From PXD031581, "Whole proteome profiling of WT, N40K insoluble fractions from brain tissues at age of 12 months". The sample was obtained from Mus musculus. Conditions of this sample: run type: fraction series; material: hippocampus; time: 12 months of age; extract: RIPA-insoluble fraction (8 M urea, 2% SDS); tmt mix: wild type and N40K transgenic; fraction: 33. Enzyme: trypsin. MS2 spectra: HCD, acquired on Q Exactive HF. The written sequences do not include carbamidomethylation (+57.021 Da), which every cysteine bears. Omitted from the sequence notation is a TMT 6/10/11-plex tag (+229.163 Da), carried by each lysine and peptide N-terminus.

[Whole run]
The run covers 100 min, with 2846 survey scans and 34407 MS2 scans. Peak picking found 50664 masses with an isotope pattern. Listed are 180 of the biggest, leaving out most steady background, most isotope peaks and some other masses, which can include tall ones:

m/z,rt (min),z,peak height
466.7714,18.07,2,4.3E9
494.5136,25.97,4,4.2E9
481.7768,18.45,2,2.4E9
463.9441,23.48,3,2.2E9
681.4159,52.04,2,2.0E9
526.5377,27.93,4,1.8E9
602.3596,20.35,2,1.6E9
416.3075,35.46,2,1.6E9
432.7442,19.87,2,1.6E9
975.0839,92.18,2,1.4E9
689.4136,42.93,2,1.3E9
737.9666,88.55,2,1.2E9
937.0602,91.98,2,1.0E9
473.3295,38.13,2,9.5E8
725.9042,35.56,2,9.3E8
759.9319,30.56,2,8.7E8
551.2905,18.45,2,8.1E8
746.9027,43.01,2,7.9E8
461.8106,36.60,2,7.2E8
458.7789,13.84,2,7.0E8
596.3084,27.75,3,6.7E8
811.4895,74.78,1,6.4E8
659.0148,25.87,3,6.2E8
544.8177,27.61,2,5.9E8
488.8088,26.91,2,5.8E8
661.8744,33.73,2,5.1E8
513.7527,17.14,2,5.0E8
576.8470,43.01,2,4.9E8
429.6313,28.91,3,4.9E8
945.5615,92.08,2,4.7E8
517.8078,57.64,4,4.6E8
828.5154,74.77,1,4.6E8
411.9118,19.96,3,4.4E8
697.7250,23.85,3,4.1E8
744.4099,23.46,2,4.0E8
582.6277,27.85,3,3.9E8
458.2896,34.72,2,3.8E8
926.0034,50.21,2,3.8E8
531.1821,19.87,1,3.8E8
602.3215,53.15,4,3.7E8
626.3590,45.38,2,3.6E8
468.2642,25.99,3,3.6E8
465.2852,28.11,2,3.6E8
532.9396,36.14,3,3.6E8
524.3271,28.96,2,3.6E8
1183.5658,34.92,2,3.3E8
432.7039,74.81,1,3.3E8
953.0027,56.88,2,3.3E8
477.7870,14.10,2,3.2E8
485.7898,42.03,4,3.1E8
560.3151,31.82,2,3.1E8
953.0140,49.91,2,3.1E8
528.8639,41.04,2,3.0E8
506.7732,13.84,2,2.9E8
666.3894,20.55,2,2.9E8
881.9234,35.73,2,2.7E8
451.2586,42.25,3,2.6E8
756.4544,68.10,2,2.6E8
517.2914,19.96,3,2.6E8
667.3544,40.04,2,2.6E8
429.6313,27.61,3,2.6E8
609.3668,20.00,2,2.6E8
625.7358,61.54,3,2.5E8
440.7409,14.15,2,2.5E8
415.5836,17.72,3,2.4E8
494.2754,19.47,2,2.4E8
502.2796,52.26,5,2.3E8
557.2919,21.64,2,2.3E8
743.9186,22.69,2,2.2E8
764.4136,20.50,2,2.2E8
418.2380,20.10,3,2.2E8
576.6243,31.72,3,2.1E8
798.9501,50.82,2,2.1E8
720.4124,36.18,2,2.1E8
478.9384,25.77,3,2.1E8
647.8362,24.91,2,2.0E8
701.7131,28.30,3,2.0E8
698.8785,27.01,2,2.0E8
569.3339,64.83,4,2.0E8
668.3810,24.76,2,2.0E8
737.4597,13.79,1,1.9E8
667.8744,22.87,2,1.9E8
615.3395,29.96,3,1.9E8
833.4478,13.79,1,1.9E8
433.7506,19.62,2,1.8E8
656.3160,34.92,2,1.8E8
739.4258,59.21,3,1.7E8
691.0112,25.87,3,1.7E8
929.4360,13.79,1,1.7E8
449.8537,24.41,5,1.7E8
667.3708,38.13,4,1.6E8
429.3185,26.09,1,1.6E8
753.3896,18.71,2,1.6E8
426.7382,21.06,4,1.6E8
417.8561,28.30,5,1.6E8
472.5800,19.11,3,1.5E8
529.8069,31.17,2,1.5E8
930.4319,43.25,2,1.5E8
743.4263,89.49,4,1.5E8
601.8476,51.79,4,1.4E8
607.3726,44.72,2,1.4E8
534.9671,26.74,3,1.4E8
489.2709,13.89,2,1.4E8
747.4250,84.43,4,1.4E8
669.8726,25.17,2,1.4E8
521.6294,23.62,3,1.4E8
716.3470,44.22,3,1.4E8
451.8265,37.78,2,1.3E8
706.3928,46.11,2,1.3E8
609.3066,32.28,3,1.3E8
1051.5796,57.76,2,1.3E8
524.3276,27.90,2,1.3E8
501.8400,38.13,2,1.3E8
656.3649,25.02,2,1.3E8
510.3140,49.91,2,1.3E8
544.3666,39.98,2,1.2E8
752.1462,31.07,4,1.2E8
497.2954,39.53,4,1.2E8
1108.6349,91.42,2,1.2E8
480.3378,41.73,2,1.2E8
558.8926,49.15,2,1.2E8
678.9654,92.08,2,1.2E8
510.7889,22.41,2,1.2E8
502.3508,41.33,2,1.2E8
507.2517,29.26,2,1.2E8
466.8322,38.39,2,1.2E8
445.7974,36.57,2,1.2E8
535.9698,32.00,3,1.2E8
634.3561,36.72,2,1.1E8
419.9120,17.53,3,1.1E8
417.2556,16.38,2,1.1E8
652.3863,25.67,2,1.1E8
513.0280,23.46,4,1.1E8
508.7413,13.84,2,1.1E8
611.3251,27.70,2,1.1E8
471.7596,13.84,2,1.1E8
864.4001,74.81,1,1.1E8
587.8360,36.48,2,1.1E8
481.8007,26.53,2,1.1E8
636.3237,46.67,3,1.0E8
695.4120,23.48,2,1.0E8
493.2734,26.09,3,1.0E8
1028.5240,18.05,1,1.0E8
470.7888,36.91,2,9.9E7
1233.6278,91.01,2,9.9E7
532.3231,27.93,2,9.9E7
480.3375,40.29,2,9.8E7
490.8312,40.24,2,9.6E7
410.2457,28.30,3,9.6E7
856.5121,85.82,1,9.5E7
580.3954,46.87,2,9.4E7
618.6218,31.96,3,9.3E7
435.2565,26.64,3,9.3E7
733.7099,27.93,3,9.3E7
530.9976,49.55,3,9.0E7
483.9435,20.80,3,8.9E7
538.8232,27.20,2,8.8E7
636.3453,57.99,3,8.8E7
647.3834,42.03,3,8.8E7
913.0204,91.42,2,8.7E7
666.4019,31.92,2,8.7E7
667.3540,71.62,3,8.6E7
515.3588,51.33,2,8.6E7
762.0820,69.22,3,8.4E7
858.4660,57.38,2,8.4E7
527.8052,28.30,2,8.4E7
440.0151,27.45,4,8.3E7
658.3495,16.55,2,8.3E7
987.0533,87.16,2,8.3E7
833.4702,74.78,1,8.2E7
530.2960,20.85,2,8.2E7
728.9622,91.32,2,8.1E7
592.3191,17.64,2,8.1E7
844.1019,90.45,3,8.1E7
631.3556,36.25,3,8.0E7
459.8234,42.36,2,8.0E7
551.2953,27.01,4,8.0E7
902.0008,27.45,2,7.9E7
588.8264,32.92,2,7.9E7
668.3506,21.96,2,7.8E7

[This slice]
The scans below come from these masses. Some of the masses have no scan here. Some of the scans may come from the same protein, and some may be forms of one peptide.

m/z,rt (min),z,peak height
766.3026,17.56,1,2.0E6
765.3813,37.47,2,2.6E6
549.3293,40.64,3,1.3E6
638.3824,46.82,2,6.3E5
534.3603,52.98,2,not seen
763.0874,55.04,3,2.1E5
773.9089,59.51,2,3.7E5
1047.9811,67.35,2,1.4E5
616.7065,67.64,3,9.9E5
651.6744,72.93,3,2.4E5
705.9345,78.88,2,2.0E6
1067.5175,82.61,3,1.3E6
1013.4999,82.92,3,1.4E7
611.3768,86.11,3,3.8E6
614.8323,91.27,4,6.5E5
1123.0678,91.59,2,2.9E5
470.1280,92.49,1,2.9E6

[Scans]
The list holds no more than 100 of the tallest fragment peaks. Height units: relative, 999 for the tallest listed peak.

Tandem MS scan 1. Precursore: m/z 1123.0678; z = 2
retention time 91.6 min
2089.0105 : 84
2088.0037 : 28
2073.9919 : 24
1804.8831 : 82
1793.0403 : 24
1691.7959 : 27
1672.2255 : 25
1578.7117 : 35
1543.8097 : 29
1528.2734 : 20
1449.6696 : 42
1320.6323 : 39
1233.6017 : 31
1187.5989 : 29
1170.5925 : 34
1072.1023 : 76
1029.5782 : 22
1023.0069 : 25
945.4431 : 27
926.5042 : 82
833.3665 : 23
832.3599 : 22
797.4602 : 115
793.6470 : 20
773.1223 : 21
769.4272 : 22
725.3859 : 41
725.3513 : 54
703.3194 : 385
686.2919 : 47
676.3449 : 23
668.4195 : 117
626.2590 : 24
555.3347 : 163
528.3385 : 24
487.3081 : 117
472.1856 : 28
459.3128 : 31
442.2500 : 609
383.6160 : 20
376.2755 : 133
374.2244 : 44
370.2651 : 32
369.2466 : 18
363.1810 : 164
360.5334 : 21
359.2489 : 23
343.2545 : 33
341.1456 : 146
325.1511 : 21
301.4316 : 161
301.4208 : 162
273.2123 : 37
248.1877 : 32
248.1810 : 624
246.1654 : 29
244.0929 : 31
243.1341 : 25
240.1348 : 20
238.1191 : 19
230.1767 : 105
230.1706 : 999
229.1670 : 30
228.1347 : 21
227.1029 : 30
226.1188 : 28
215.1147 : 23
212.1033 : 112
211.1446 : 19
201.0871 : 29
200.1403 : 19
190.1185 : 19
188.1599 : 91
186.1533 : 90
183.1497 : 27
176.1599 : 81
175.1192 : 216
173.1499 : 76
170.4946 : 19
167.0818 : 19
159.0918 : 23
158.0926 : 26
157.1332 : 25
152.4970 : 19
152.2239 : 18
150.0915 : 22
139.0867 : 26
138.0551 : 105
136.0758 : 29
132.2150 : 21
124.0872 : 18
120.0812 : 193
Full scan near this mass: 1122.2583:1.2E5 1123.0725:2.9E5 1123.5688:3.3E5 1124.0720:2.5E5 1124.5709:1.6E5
Call: PDLLEESSSLLEPNEMGR [0.99]
Protein: V-type proton ATPase 116 kDa subunit a 1 (Atp6v0a1, Q9Z1G4)
Assigned peaks: y1 = 175.12; y3 = 363.18; y6 = 703.32; y7 = 832.36; y8 = 945.44; b2 = 442.25; b3 = 555.33; b4 = 668.42; b5 = 797.46; b6 = 926.50; b9 = 1187.60; y1-NH3 = 158.09; y2-NH3 = 215.11; y6-NH3 = 686.29; EPN internal = 341.15; PNEM internal = 472.19; cleaved tag = 230.17; y7 iso1 = 833.37

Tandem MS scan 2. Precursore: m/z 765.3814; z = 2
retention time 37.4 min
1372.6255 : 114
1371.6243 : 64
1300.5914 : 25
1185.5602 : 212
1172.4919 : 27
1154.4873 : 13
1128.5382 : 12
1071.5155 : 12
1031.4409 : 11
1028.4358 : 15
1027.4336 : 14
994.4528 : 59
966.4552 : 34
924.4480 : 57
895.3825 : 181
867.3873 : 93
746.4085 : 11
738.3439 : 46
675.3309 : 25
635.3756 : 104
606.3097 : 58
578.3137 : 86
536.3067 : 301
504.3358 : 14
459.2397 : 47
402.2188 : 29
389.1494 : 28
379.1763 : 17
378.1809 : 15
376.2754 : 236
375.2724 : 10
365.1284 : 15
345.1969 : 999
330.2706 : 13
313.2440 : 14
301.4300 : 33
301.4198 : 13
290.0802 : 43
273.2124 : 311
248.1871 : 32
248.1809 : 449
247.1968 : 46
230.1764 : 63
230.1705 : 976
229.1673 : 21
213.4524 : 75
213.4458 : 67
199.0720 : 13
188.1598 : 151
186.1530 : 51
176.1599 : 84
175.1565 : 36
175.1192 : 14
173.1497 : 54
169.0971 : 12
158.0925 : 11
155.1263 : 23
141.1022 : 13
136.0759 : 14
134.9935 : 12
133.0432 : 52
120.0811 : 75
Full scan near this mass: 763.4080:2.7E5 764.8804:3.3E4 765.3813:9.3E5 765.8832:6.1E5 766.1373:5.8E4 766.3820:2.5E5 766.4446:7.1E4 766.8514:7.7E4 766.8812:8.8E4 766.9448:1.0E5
Call: N[+0.9840]GGFCEVCK [0.99]
Protein: Prosaposin (Psap, Q61207)
Assigned peaks: y1 = 376.28; y2 = 536.31; y3 = 635.38; y5 = 924.45; y6 = 1071.52; y7 = 1128.54; y8 = 1185.56; b1 = 345.20; b2 = 402.22; b3 = 459.24; b4 = 606.31; b6 = 895.38; b7 = 994.45; b8 = 1154.49; y4-H2O = 746.41; a4 = 578.31; a6 = 867.39; a7 = 966.46; CE internal = 290.08; GFC internal = 365.13; CEV internal = 389.15; F immonium = 120.08; C(cam) immonium = 133.04; cleaved tag = 230.17

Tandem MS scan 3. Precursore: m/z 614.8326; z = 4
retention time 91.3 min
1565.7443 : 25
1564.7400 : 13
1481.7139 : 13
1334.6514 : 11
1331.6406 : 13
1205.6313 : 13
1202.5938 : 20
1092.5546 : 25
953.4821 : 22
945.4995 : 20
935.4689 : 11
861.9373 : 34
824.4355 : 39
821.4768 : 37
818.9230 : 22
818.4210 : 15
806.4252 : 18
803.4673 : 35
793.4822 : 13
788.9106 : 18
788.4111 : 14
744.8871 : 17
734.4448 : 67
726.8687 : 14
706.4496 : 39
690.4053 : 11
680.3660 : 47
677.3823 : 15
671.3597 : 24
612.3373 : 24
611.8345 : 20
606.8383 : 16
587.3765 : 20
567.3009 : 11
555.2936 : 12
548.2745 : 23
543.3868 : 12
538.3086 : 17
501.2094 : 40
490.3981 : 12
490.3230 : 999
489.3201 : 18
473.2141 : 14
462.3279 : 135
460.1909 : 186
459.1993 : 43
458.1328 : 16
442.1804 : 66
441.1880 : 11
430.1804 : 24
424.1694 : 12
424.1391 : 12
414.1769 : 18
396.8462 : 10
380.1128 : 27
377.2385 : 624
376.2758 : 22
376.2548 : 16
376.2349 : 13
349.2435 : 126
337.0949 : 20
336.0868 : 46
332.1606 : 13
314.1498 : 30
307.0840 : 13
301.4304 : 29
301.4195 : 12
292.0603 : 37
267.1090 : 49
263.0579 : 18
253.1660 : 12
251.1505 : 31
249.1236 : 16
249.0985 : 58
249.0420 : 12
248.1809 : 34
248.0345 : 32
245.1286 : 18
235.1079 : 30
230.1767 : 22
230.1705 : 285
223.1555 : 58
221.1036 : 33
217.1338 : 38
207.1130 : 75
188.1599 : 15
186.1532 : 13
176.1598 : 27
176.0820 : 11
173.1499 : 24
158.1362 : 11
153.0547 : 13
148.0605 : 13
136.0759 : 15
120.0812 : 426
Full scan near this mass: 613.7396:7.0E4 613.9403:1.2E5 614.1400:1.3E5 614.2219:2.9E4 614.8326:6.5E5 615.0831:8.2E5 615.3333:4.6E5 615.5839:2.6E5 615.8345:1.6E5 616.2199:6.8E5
Call: FLPFSFEHIREGKFDE [0.99]
Protein: V-type proton ATPase 116 kDa subunit a 1 (Atp6v0a1, Q9Z1G4)
Assigned peaks: y1 = 148.06; y5 = 824.44; y6 = 953.48; y7 2+ = 555.29; y8 2+ = 611.83; y9 2+ = 680.37; y10 2+ = 744.89; y11 2+ = 818.42; y12 2+ = 861.94; y13 2+ = 935.47; b1 = 377.24; b2 = 490.32; b3 = 587.38; b4 = 734.44; b5 = 821.48; y5-H2O = 806.43; y7-NH3 = 1092.55; y8-NH3 = 1205.63; y9-H2O 2+ = 671.36; b5-H2O = 803.47; a1 = 349.24; a2 = 462.33; a4 = 706.45; a5 = 793.48; FS-CO internal = 207.11; PF-CO internal = 217.13; HI-CO internal = 223.16; FS internal = 235.11; PF internal = 245.13; EH-H2O internal = 249.10; HI internal = 251.15; EH internal = 267.11; PFS-H2O internal = 314.15; PFS internal = 332.16; FEH internal = 414.18; SFEH internal = 501.21; GKFD internal = 677.38; F immonium = 120.08; cleaved tag = 230.17; y8 2+ iso1 = 612.34; y11 2+ iso1 = 818.92

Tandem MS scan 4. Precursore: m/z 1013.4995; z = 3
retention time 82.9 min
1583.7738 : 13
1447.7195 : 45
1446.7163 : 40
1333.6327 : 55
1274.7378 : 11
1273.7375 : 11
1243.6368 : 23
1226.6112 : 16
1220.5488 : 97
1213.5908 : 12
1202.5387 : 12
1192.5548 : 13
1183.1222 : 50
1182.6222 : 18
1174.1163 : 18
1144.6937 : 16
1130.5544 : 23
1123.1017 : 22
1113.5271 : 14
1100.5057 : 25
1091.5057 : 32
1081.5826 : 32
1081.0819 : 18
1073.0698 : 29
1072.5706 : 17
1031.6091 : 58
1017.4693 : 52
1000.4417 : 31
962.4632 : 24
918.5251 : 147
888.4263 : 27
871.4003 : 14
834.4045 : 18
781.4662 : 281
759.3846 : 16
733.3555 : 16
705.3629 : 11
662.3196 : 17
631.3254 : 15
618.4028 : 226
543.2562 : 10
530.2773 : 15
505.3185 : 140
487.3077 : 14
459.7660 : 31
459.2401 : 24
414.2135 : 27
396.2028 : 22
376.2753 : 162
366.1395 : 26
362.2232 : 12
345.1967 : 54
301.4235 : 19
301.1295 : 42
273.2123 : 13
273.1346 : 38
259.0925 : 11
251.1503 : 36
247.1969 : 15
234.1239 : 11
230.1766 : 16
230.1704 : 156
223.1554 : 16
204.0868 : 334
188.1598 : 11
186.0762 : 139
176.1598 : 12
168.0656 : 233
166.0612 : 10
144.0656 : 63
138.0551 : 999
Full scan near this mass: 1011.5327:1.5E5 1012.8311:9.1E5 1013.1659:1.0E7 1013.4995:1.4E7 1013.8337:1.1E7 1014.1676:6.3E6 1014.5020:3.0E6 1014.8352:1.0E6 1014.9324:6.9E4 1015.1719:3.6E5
Call: DNATQEEILHYLEK carrying about 876 Da of N-glycan of unsettled composition, taking the precursor as the M+1 isotope peak [0.90]
Protein: Prosaposin (Psap, Q61207)
Assigned peaks: y1 = 376.28; y2 = 505.32; y3 = 618.40; y4 = 781.47; y5 = 918.53; y5 2+ = 459.77; y6 = 1031.61; y7 = 1144.69; y8 = 1273.74; b1 = 345.20; b2 = 459.24; b3 = 530.28; b4 = 631.33; b5 = 759.38; b6 = 888.43; b7 = 1017.47; b8 = 1130.55; b9 = 1243.64; y2-H2O = 487.31; b6-NH3 = 871.40; b7-NH3 = 1000.44; b8-NH3 = 1113.53; b9-NH3 = 1226.61; oxonium HexNAc fragment = 138.06; oxonium HexNAc fragment = 144.07; oxonium HexNAc-2H2O = 168.07; oxonium HexNAc-H2O = 186.08; oxonium HexNAc = 204.09; oxonium HexHexNAc = 366.14; Y0 2+ = 1081.08; Y1 2+ = 1182.62; LH-CO internal = 223.16; LH internal = 251.15; EE internal = 259.09; HY-CO internal = 273.13; HY internal = 301.13; LHY internal = 414.21; HYLE internal = 543.26; cleaved tag = 230.17; Y0 2+ iso1 = 1081.58; Y1 2+ iso1 = 1183.12; y8 iso1 = 1274.74

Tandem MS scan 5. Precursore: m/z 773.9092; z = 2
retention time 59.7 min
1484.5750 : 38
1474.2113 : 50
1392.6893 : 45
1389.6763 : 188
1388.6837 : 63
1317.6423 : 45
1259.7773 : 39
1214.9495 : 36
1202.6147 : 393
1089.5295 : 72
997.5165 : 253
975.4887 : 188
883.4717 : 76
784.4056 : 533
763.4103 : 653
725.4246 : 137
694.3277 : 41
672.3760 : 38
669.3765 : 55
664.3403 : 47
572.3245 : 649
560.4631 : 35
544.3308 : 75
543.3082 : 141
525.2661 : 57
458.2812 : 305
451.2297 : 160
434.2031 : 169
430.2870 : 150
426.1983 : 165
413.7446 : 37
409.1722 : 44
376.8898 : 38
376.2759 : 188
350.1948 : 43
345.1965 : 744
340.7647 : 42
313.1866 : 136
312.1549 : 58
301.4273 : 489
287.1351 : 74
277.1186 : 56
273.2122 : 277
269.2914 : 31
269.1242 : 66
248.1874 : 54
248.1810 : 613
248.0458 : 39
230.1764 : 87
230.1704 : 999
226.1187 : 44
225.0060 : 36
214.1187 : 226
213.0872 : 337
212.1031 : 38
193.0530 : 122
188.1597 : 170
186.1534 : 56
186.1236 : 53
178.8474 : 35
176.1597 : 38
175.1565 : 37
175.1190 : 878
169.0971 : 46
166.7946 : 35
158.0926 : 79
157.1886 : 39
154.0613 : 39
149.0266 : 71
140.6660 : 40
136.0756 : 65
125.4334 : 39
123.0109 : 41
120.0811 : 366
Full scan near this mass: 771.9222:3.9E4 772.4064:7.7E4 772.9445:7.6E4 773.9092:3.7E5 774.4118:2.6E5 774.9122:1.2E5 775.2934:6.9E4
Call: DLNPDVNVFQ[+0.9840]R [0.99]
Protein: V-type proton ATPase 116 kDa subunit a 1 (Atp6v0a1, Q9Z1G4)
Assigned peaks: y1 = 175.12; y3 = 451.23; y5 = 664.34; y6 = 763.41; y8 = 975.49; y9 = 1089.53; y10 = 1202.61; b1 = 345.20; b2 = 458.28; b3 = 572.32; b4 = 669.38; b5 = 784.41; b6 = 883.47; b7 = 997.52; y1-NH3 = 158.09; y2-NH3 = 287.14; y3-NH3 = 434.20; a2 = 430.29; a3 = 544.33; VN-CO internal = 186.12; NP internal = 212.10; PD internal = 213.09; VN internal = 214.12; FQ[+0.9840] internal = 277.12; PDV internal = 312.15; VNV internal = 313.19; NPDV internal = 426.20; PDVNV internal = 525.27; F immonium = 120.08; cleaved tag = 230.17

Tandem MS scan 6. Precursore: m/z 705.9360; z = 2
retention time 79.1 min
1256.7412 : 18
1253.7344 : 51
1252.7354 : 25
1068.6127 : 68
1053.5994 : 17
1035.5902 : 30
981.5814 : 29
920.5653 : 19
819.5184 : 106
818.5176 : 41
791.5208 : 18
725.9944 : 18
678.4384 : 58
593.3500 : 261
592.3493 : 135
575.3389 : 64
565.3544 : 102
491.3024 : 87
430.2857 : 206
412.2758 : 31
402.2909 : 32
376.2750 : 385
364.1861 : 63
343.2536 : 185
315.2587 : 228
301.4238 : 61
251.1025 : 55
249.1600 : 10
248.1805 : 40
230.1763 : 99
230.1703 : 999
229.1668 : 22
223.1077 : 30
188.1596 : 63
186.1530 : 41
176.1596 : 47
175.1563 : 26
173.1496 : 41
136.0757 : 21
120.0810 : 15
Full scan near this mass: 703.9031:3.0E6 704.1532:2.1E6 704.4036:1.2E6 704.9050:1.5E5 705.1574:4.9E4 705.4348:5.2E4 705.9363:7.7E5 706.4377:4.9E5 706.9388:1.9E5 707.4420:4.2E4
Call: ISYLLTDK [0.99]
Protein: Probable phospholipid-transporting ATPase IIA (Atp9a, O70228)
Assigned peaks: y1 = 376.28; y2 = 491.30; y3 = 592.35; y5 = 818.52; y6 = 981.58; y7 = 1068.61; b1 = 343.25; b2 = 430.29; b3 = 593.35; b5 = 819.52; b6 = 920.57; b7 = 1035.59; b2-H2O = 412.28; b3-H2O = 575.34; a1 = 315.26; a2 = 402.29; a3 = 565.35; a5 = 791.52; SY-CO internal = 223.11; SY internal = 251.10; SYL internal = 364.19; Y immonium = 136.08; cleaved tag = 230.17

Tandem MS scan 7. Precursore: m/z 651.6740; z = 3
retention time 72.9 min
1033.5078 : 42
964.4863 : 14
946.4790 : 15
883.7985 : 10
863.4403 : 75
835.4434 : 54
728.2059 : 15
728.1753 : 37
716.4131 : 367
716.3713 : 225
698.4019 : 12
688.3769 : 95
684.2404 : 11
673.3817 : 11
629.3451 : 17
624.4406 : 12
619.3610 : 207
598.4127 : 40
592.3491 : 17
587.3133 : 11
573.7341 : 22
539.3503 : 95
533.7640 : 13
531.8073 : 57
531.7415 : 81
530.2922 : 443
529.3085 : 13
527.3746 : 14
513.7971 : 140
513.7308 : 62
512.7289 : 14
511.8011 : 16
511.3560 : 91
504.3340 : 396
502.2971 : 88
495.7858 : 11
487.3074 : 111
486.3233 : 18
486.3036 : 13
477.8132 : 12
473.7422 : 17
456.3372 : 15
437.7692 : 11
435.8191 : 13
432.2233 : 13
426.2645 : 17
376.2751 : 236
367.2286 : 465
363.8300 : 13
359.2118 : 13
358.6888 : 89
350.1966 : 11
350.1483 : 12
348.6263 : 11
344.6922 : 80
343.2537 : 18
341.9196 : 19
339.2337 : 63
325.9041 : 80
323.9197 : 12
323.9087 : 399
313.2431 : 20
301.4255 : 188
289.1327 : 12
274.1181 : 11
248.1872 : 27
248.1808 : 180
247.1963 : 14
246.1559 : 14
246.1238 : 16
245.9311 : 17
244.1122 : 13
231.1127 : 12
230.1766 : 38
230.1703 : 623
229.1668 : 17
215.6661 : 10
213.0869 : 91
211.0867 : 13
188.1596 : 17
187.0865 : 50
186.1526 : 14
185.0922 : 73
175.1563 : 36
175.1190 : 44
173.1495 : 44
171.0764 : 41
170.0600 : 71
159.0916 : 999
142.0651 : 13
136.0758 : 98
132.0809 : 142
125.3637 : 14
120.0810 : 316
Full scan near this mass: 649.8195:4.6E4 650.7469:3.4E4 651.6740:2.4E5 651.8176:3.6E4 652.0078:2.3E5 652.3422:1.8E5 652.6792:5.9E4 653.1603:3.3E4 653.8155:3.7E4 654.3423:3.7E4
Call: HYWFTSWPDQK [0.99]
Protein: Tyrosine-protein phosphatase non-receptor type 5 (Ptpn5, P54830)
Assigned peaks: y1 = 376.28; y2 = 504.33; y3 = 619.36; y4 = 716.41; b1 = 367.23; b2 = 530.29; b3 = 716.37; b3 2+ = 358.69; b4 = 863.44; b4 2+ = 432.22; b5 = 964.49; y2-H2O = 486.32; y2-NH3 = 487.31; y4-H2O = 698.40; y4-NH3 2+ = 350.20; b5-H2O = 946.48; b5-H2O 2+ = 473.74; b6-H2O = 1033.51; a1 = 339.23; a2 = 502.30; a3 = 688.38; a4 = 835.44; PD-CO internal = 185.09; PD internal = 213.09; SW-CO internal = 246.12; SW internal = 274.12; YW internal = 350.15; F immonium = 120.08; Y immonium = 136.08; W immonium = 159.09; cleaved tag = 230.17

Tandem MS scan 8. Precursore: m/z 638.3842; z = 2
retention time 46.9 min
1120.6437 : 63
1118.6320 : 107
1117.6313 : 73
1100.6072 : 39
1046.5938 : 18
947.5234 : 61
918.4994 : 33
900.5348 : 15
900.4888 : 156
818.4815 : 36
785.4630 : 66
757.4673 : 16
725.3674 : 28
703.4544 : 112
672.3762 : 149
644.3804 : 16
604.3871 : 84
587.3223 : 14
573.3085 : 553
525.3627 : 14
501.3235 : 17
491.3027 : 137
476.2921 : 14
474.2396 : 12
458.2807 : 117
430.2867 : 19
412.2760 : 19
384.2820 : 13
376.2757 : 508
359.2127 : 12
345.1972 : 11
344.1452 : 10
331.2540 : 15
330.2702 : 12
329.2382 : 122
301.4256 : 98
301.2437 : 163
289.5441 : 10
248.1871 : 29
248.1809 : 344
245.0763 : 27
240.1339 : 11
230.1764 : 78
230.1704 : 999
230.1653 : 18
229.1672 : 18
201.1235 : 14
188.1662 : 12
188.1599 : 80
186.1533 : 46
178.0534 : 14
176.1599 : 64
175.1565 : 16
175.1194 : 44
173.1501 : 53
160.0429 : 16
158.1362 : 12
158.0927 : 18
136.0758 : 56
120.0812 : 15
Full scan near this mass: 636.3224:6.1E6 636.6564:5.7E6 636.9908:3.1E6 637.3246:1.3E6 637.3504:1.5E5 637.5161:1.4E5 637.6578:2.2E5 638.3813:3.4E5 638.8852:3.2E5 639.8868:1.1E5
Call: VEDVIDK [0.99]
Protein: Phosphatidylinositol 3,4,5-trisphosphate-dependent Rac exchanger 2 protein (Prex2, Q3LAC4)
Assigned peaks: y1 = 376.28; y2 = 491.30; y3 = 604.39; y4 = 703.45; y5 = 818.48; y6 = 947.52; b1 = 329.24; b2 = 458.28; b3 = 573.31; b4 = 672.38; b5 = 785.46; b6 = 900.49; a1 = 301.24; a2 = 430.29; a4 = 644.38; a5 = 757.47; ED internal = 245.08; EDV internal = 344.15; cleaved tag = 230.17

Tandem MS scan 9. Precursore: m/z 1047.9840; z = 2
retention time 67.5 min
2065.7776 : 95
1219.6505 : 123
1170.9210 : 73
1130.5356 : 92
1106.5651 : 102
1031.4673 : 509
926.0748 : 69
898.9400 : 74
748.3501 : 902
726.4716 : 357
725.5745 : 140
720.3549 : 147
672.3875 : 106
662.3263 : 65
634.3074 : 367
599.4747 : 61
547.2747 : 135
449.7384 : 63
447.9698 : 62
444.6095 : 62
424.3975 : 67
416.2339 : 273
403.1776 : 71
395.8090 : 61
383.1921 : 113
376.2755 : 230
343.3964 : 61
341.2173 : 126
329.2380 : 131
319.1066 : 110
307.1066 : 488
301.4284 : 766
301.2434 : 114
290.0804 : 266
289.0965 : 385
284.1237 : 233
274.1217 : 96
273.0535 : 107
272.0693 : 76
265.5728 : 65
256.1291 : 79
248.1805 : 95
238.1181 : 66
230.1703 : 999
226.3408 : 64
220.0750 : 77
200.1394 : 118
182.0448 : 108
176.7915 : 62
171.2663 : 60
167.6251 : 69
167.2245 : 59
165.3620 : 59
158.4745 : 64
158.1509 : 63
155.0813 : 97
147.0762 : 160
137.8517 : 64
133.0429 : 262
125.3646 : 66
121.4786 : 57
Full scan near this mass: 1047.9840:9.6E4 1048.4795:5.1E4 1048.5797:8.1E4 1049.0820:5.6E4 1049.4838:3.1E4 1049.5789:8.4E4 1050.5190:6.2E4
Call: GEMSNPGEVCSALNLCQ [0.99]
Protein: Prosaposin (Psap, Q61207)
Assigned peaks: y1 = 147.08; y2 = 307.11; b2 = 416.23; b3 = 547.27; b4 = 634.31; b5 = 748.35; b8 = 1031.47; b9 = 1130.54; y2-H2O = 289.10; y2-NH3 = 290.08; a5 = 720.35; PGE internal = 284.12; CSA internal = 319.11; LNL internal = 341.22; PGEV internal = 383.19; C(cam) immonium = 133.04; cleaved tag = 230.17

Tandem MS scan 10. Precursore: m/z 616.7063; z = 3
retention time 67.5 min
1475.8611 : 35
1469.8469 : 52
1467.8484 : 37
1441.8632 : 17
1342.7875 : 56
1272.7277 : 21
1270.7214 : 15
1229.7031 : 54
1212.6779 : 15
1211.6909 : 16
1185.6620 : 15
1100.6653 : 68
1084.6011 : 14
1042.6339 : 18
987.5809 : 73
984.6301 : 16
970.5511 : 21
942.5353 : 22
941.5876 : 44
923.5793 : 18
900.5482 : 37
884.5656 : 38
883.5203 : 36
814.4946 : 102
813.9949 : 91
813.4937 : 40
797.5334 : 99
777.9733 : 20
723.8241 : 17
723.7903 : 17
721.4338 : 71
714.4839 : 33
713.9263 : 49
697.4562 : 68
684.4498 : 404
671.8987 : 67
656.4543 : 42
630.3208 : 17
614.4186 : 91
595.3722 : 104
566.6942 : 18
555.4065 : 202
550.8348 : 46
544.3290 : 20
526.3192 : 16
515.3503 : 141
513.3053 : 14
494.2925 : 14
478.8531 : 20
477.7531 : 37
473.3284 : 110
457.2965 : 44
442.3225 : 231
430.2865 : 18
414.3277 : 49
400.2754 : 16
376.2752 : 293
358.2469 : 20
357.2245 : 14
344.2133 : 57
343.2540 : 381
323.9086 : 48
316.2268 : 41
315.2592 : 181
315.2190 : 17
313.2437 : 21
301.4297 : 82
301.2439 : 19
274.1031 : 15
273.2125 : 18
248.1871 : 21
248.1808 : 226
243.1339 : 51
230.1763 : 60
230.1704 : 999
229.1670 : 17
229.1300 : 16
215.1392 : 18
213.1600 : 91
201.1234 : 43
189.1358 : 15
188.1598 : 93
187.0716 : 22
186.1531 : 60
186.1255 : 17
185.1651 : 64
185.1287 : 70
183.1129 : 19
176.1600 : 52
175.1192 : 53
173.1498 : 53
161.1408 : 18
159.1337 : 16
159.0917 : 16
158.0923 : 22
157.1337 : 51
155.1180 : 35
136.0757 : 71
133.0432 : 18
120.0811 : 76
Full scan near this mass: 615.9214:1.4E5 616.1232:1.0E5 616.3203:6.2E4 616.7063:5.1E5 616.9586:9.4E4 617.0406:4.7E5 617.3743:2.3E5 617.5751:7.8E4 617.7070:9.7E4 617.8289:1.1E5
Call: LVLELSGEM[+15.9949]VRK [0.99]
Protein: NADH dehydrogenase [ubiquinone] iron-sulfur protein 2, mitochondrial (Ndufs2, Q91WD5)
Assigned peaks: y1 = 376.28; y3 2+ = 316.23; b1 = 343.25; b2 = 442.32; b3 = 555.41; b4 = 684.45; b5 = 797.53; b6 = 884.57; b7 = 941.59; y2-NH3 = 515.35; y3-NH3 = 614.42; y4-CH4SO = 714.48; y6-CH4SO = 900.55; y7-CH4SO = 987.58; y8-CH4SO = 1100.67; y9-CH4SO = 1229.70; y10-CH4SO = 1342.79; y11-CH4SO = 1441.86; b7-H2O = 923.58; a1 = 315.26; a2 = 414.33; a4 = 656.45; precursor-CH4SO 3+ = 595.37; SGE internal = 274.10; cleaved tag = 230.17

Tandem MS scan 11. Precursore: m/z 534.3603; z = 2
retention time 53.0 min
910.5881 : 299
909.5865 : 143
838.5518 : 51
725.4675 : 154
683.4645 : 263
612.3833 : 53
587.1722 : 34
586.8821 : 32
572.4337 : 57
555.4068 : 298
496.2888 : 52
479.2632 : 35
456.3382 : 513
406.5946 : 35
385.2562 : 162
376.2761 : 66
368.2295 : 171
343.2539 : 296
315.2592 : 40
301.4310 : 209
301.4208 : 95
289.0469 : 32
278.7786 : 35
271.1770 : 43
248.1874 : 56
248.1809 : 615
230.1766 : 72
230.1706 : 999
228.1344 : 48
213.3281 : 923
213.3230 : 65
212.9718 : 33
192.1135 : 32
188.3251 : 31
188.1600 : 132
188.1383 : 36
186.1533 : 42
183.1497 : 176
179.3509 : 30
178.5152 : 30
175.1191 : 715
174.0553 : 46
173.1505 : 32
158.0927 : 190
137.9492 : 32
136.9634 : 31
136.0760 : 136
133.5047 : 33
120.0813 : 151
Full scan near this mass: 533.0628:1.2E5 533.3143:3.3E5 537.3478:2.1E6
Call: LLVQPIR [0.95]
Protein: WD repeat-containing protein 81 (Wdr81, Q5ND34)
Assigned peaks: y1 = 175.12; y3 = 385.26; y5 = 612.38; y6 = 725.47; b1 = 343.25; b2 = 456.34; b3 = 555.41; b4 = 683.46; y1-NH3 = 158.09; y2-NH3 = 271.18; y3-NH3 = 368.23; y4-NH3 = 496.29; a1 = 315.26; cleaved tag = 230.17

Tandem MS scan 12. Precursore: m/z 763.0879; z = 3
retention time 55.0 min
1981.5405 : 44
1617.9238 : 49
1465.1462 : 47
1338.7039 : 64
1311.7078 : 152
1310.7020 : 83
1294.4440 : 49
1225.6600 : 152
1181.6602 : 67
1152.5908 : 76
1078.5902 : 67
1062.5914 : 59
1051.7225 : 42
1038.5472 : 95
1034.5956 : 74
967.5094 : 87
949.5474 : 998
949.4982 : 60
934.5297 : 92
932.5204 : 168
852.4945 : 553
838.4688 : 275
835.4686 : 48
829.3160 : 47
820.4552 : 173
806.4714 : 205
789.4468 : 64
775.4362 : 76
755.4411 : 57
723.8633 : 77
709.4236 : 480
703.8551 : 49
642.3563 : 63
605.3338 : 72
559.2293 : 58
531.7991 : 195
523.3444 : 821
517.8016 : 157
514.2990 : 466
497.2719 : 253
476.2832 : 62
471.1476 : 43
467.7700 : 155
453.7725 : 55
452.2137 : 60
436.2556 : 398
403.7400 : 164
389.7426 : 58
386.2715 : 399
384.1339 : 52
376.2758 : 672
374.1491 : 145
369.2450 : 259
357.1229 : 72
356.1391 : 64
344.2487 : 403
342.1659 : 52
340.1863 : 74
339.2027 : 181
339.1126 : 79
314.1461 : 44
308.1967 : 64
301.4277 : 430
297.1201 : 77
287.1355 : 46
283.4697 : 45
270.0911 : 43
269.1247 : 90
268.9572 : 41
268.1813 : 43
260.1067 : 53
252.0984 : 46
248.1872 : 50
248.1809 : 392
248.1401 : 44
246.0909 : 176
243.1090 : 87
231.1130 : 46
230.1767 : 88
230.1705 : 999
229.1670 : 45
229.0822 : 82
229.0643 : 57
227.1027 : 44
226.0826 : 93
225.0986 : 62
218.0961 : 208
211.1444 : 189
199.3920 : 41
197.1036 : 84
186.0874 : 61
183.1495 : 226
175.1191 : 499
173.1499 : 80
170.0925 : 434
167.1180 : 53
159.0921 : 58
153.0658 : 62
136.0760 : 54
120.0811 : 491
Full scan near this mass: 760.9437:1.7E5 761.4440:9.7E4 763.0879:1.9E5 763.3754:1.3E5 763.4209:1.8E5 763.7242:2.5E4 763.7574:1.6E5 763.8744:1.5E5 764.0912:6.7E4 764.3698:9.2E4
Call: RPPPEQQFEPPLQPLER [0.99]
Protein: 2-aminoethanethiol dioxygenase (Ado, Q6PDY2)
Assigned peaks: y1 = 175.12; y4 = 514.30; y5 = 642.36; y6 = 755.44; y7 = 852.49; y8 = 949.55; y9 = 1078.59; y10 = 1225.66; b1 = 386.27; b5 = 806.47; b5 2+ = 403.74; b6 = 934.53; b6 2+ = 467.77; b7 = 1062.59; b7 2+ = 531.80; b8 2+ = 605.33; b9 = 1338.70; y2-NH3 = 287.14; y4-NH3 = 497.27; y7-NH3 = 835.47; y8-NH3 = 932.52; b5-NH3 = 789.45; a7 = 1034.60; a9 = 1310.70; PPL internal = 308.20; PLQ internal = 339.20; PLE internal = 340.19; PPLQ internal = 436.26; PPEQ internal = 452.21; F immonium = 120.08; cleaved tag = 230.17

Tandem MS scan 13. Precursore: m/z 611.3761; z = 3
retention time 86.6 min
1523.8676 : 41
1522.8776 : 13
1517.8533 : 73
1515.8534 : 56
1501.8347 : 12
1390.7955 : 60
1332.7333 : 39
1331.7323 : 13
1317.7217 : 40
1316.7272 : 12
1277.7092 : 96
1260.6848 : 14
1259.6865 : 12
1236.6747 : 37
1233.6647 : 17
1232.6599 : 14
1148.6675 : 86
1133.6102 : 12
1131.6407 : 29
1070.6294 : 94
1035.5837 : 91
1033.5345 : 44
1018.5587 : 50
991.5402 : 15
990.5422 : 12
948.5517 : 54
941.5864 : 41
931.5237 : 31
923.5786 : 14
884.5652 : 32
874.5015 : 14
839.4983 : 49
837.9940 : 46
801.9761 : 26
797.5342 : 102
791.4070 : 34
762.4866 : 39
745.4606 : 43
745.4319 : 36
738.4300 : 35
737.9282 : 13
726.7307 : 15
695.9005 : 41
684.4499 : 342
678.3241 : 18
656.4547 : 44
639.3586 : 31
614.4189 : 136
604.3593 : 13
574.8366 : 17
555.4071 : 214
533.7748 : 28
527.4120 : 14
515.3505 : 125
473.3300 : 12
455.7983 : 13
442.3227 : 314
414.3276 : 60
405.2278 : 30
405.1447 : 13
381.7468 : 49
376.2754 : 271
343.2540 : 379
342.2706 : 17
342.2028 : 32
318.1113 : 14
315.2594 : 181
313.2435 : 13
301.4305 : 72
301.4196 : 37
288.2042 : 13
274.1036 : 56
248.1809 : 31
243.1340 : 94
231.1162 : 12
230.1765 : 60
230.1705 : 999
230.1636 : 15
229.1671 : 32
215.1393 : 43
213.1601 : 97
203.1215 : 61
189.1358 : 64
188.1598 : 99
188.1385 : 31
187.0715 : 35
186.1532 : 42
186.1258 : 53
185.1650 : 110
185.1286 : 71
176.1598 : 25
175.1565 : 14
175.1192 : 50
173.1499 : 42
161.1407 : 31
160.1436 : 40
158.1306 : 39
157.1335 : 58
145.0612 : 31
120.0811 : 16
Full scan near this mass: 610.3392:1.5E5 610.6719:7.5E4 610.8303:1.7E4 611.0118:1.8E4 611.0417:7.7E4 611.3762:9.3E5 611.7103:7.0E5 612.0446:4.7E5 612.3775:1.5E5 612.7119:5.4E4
Relative to scan 10, the neutral mass is about 15.99 Da lighter. The peaks in common include scan 10's b1, b2, b3, b4, b5, b6, b7 and y1.
Call: LVLELSGEMVRK [0.99]
Protein: NADH dehydrogenase [ubiquinone] iron-sulfur protein 2, mitochondrial (Ndufs2, Q91WD5)
Assigned peaks: y1 = 376.28; y4 = 762.49; y4 2+ = 381.75; y6 = 948.55; y7 = 1035.58; y8 = 1148.67; y8 2+ = 574.84; y9 = 1277.71; y9 2+ = 639.36; y10 = 1390.80; y10 2+ = 695.90; y11 2+ = 745.43; b1 = 343.25; b2 = 442.32; b3 = 555.41; b4 = 684.45; b5 = 797.53; b6 = 884.57; b7 = 941.59; b8 = 1070.63; y2-NH3 = 515.35; y3-NH3 = 614.42; y4-NH3 = 745.46; y5-NH3 = 874.50; y6-NH3 = 931.52; y7-NH3 = 1018.56; y8-NH3 = 1131.64; y9-NH3 = 1260.68; b7-H2O = 923.58; a1 = 315.26; a2 = 414.33; a3 = 527.41; a4 = 656.45; SG internal = 145.06; VL-CO internal = 185.17; GE internal = 187.07; MV-CO internal = 203.12; VL internal = 213.16; LE-CO internal = 215.14; MV internal = 231.12; LE internal = 243.13; SGE internal = 274.10; GEM internal = 318.11; VLE internal = 342.20; SGEM internal = 405.14; cleaved tag = 230.17

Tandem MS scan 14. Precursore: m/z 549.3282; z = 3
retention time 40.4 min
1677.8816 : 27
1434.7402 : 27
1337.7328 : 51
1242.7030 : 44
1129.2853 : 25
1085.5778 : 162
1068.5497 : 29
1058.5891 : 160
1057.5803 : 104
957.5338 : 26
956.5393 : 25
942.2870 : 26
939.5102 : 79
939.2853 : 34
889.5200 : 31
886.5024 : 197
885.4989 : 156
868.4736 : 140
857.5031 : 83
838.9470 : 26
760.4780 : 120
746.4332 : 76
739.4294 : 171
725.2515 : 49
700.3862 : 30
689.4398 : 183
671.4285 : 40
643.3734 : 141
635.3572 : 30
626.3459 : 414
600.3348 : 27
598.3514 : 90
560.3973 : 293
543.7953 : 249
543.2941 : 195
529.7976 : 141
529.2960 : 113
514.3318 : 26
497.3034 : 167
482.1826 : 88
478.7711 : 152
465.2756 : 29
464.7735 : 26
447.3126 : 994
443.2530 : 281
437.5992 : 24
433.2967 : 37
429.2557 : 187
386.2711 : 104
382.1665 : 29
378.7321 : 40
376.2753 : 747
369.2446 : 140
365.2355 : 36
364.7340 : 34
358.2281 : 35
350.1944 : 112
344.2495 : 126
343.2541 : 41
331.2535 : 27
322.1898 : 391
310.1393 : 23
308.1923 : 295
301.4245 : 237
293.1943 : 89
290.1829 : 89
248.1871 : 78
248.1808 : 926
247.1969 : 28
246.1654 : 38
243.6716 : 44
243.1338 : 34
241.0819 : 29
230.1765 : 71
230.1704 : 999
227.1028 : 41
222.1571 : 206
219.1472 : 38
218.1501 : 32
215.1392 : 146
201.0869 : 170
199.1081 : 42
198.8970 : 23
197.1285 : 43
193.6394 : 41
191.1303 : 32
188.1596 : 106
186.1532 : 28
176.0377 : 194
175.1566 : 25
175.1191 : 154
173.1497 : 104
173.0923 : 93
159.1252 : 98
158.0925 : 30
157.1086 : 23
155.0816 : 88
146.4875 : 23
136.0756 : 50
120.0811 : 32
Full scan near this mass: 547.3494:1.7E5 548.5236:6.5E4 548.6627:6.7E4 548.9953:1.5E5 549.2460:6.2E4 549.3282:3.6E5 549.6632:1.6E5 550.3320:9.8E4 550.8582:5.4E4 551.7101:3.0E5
Call: RQELEAELAK via the M+1 peak [0.90]
Protein: Plectin (Plec, Q9QXS1)
Assigned peaks: y1 = 376.28; y2 = 447.31; y3 = 560.40; y4 = 689.44; y5 = 760.48; y6 = 889.52; b1 = 386.27; b1 2+ = 193.64; b2 = 514.33; b3 = 643.37; b3 2+ = 322.19; b4 2+ = 378.73; b5 = 885.50; b5 2+ = 443.25; b6 = 956.54; b6 2+ = 478.77; b7 = 1085.58; b7 2+ = 543.29; b9 2+ = 635.36; y4-H2O = 671.43; b2-NH3 = 497.30; b3-NH3 = 626.35; b4-NH3 = 739.43; b5-NH3 = 868.47; b6-NH3 = 939.51; b7-NH3 = 1068.55; a5 = 857.50; a7 = 1057.58; EA-CO internal = 173.09; EA internal = 201.09; EL-CO internal = 215.14; EL internal = 243.13; cleaved tag = 230.17; b7 2+ iso1 = 543.80; b5 iso1 = 886.50; a7 iso1 = 1058.59

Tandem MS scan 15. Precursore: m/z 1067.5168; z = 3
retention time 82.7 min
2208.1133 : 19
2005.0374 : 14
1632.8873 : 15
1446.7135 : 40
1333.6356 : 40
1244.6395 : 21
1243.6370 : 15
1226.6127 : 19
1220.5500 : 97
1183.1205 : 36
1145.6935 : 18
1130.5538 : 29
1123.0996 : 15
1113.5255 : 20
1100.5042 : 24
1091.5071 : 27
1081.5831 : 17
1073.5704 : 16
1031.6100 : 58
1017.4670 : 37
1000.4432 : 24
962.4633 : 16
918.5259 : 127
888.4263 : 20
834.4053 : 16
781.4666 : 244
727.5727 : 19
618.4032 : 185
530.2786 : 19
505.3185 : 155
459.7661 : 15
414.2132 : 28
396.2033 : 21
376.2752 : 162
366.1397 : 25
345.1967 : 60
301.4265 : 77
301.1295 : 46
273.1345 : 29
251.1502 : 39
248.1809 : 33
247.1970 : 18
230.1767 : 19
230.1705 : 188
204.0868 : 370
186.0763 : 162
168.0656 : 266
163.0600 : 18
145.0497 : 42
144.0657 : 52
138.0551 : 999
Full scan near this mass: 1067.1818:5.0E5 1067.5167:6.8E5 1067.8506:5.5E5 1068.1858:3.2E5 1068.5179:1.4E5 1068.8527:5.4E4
Call: not identified

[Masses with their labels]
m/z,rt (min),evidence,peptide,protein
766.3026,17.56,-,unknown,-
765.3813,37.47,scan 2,N[+0.9840]GGFCEVCK,Psap
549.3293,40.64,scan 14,RQELEAELAK via the M+1 peak,Plec
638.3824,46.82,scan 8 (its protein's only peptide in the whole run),VEDVIDK,Prex2 (rests on one peptide)
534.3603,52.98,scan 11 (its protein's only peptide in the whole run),LLVQPIR,Wdr81 (rests on one peptide)
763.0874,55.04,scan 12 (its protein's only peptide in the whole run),RPPPEQQFEPPLQPLER,Ado (rests on one peptide)
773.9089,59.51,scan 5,DLNPDVNVFQ[+0.9840]R,Atp6v0a1
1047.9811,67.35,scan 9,GEMSNPGEVCSALNLCQ,Psap
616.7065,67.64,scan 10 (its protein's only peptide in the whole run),LVLELSGEM[+15.9949]VRK,Ndufs2 (rests on one peptide)
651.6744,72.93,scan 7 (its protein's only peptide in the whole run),HYWFTSWPDQK,Ptpn5 (rests on one peptide)
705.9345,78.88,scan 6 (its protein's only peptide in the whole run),ISYLLTDK,Atp9a (rests on one peptide)
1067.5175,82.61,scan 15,unknown,-
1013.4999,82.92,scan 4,"DNATQEEILHYLEK plus an N-glycan near 876 Da; its composition is open, taking the precursor as the M+1 isotope peak",Psap
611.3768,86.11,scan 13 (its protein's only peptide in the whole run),LVLELSGEMVRK,Ndufs2 (rests on one peptide)
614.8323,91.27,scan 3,FLPFSFEHIREGKFDE,Atp6v0a1
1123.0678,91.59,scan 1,PDLLEESSSLLEPNEMGR,Atp6v0a1
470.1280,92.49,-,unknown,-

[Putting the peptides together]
- Scans 1, 3 and 5: 3 peptides of V-type proton ATPase 116 kDa subunit a 1 (Atp6v0a1, Q9Z1G4). These scans cover residues 39-49, 152-169 and 824-839 of its 839 residues.
- Scans 2, 4 and 9: 3 peptides of Prosaposin (Psap, Q61207). These scans cover residues 79-92, 123-139 and 438-446 of its 557 residues.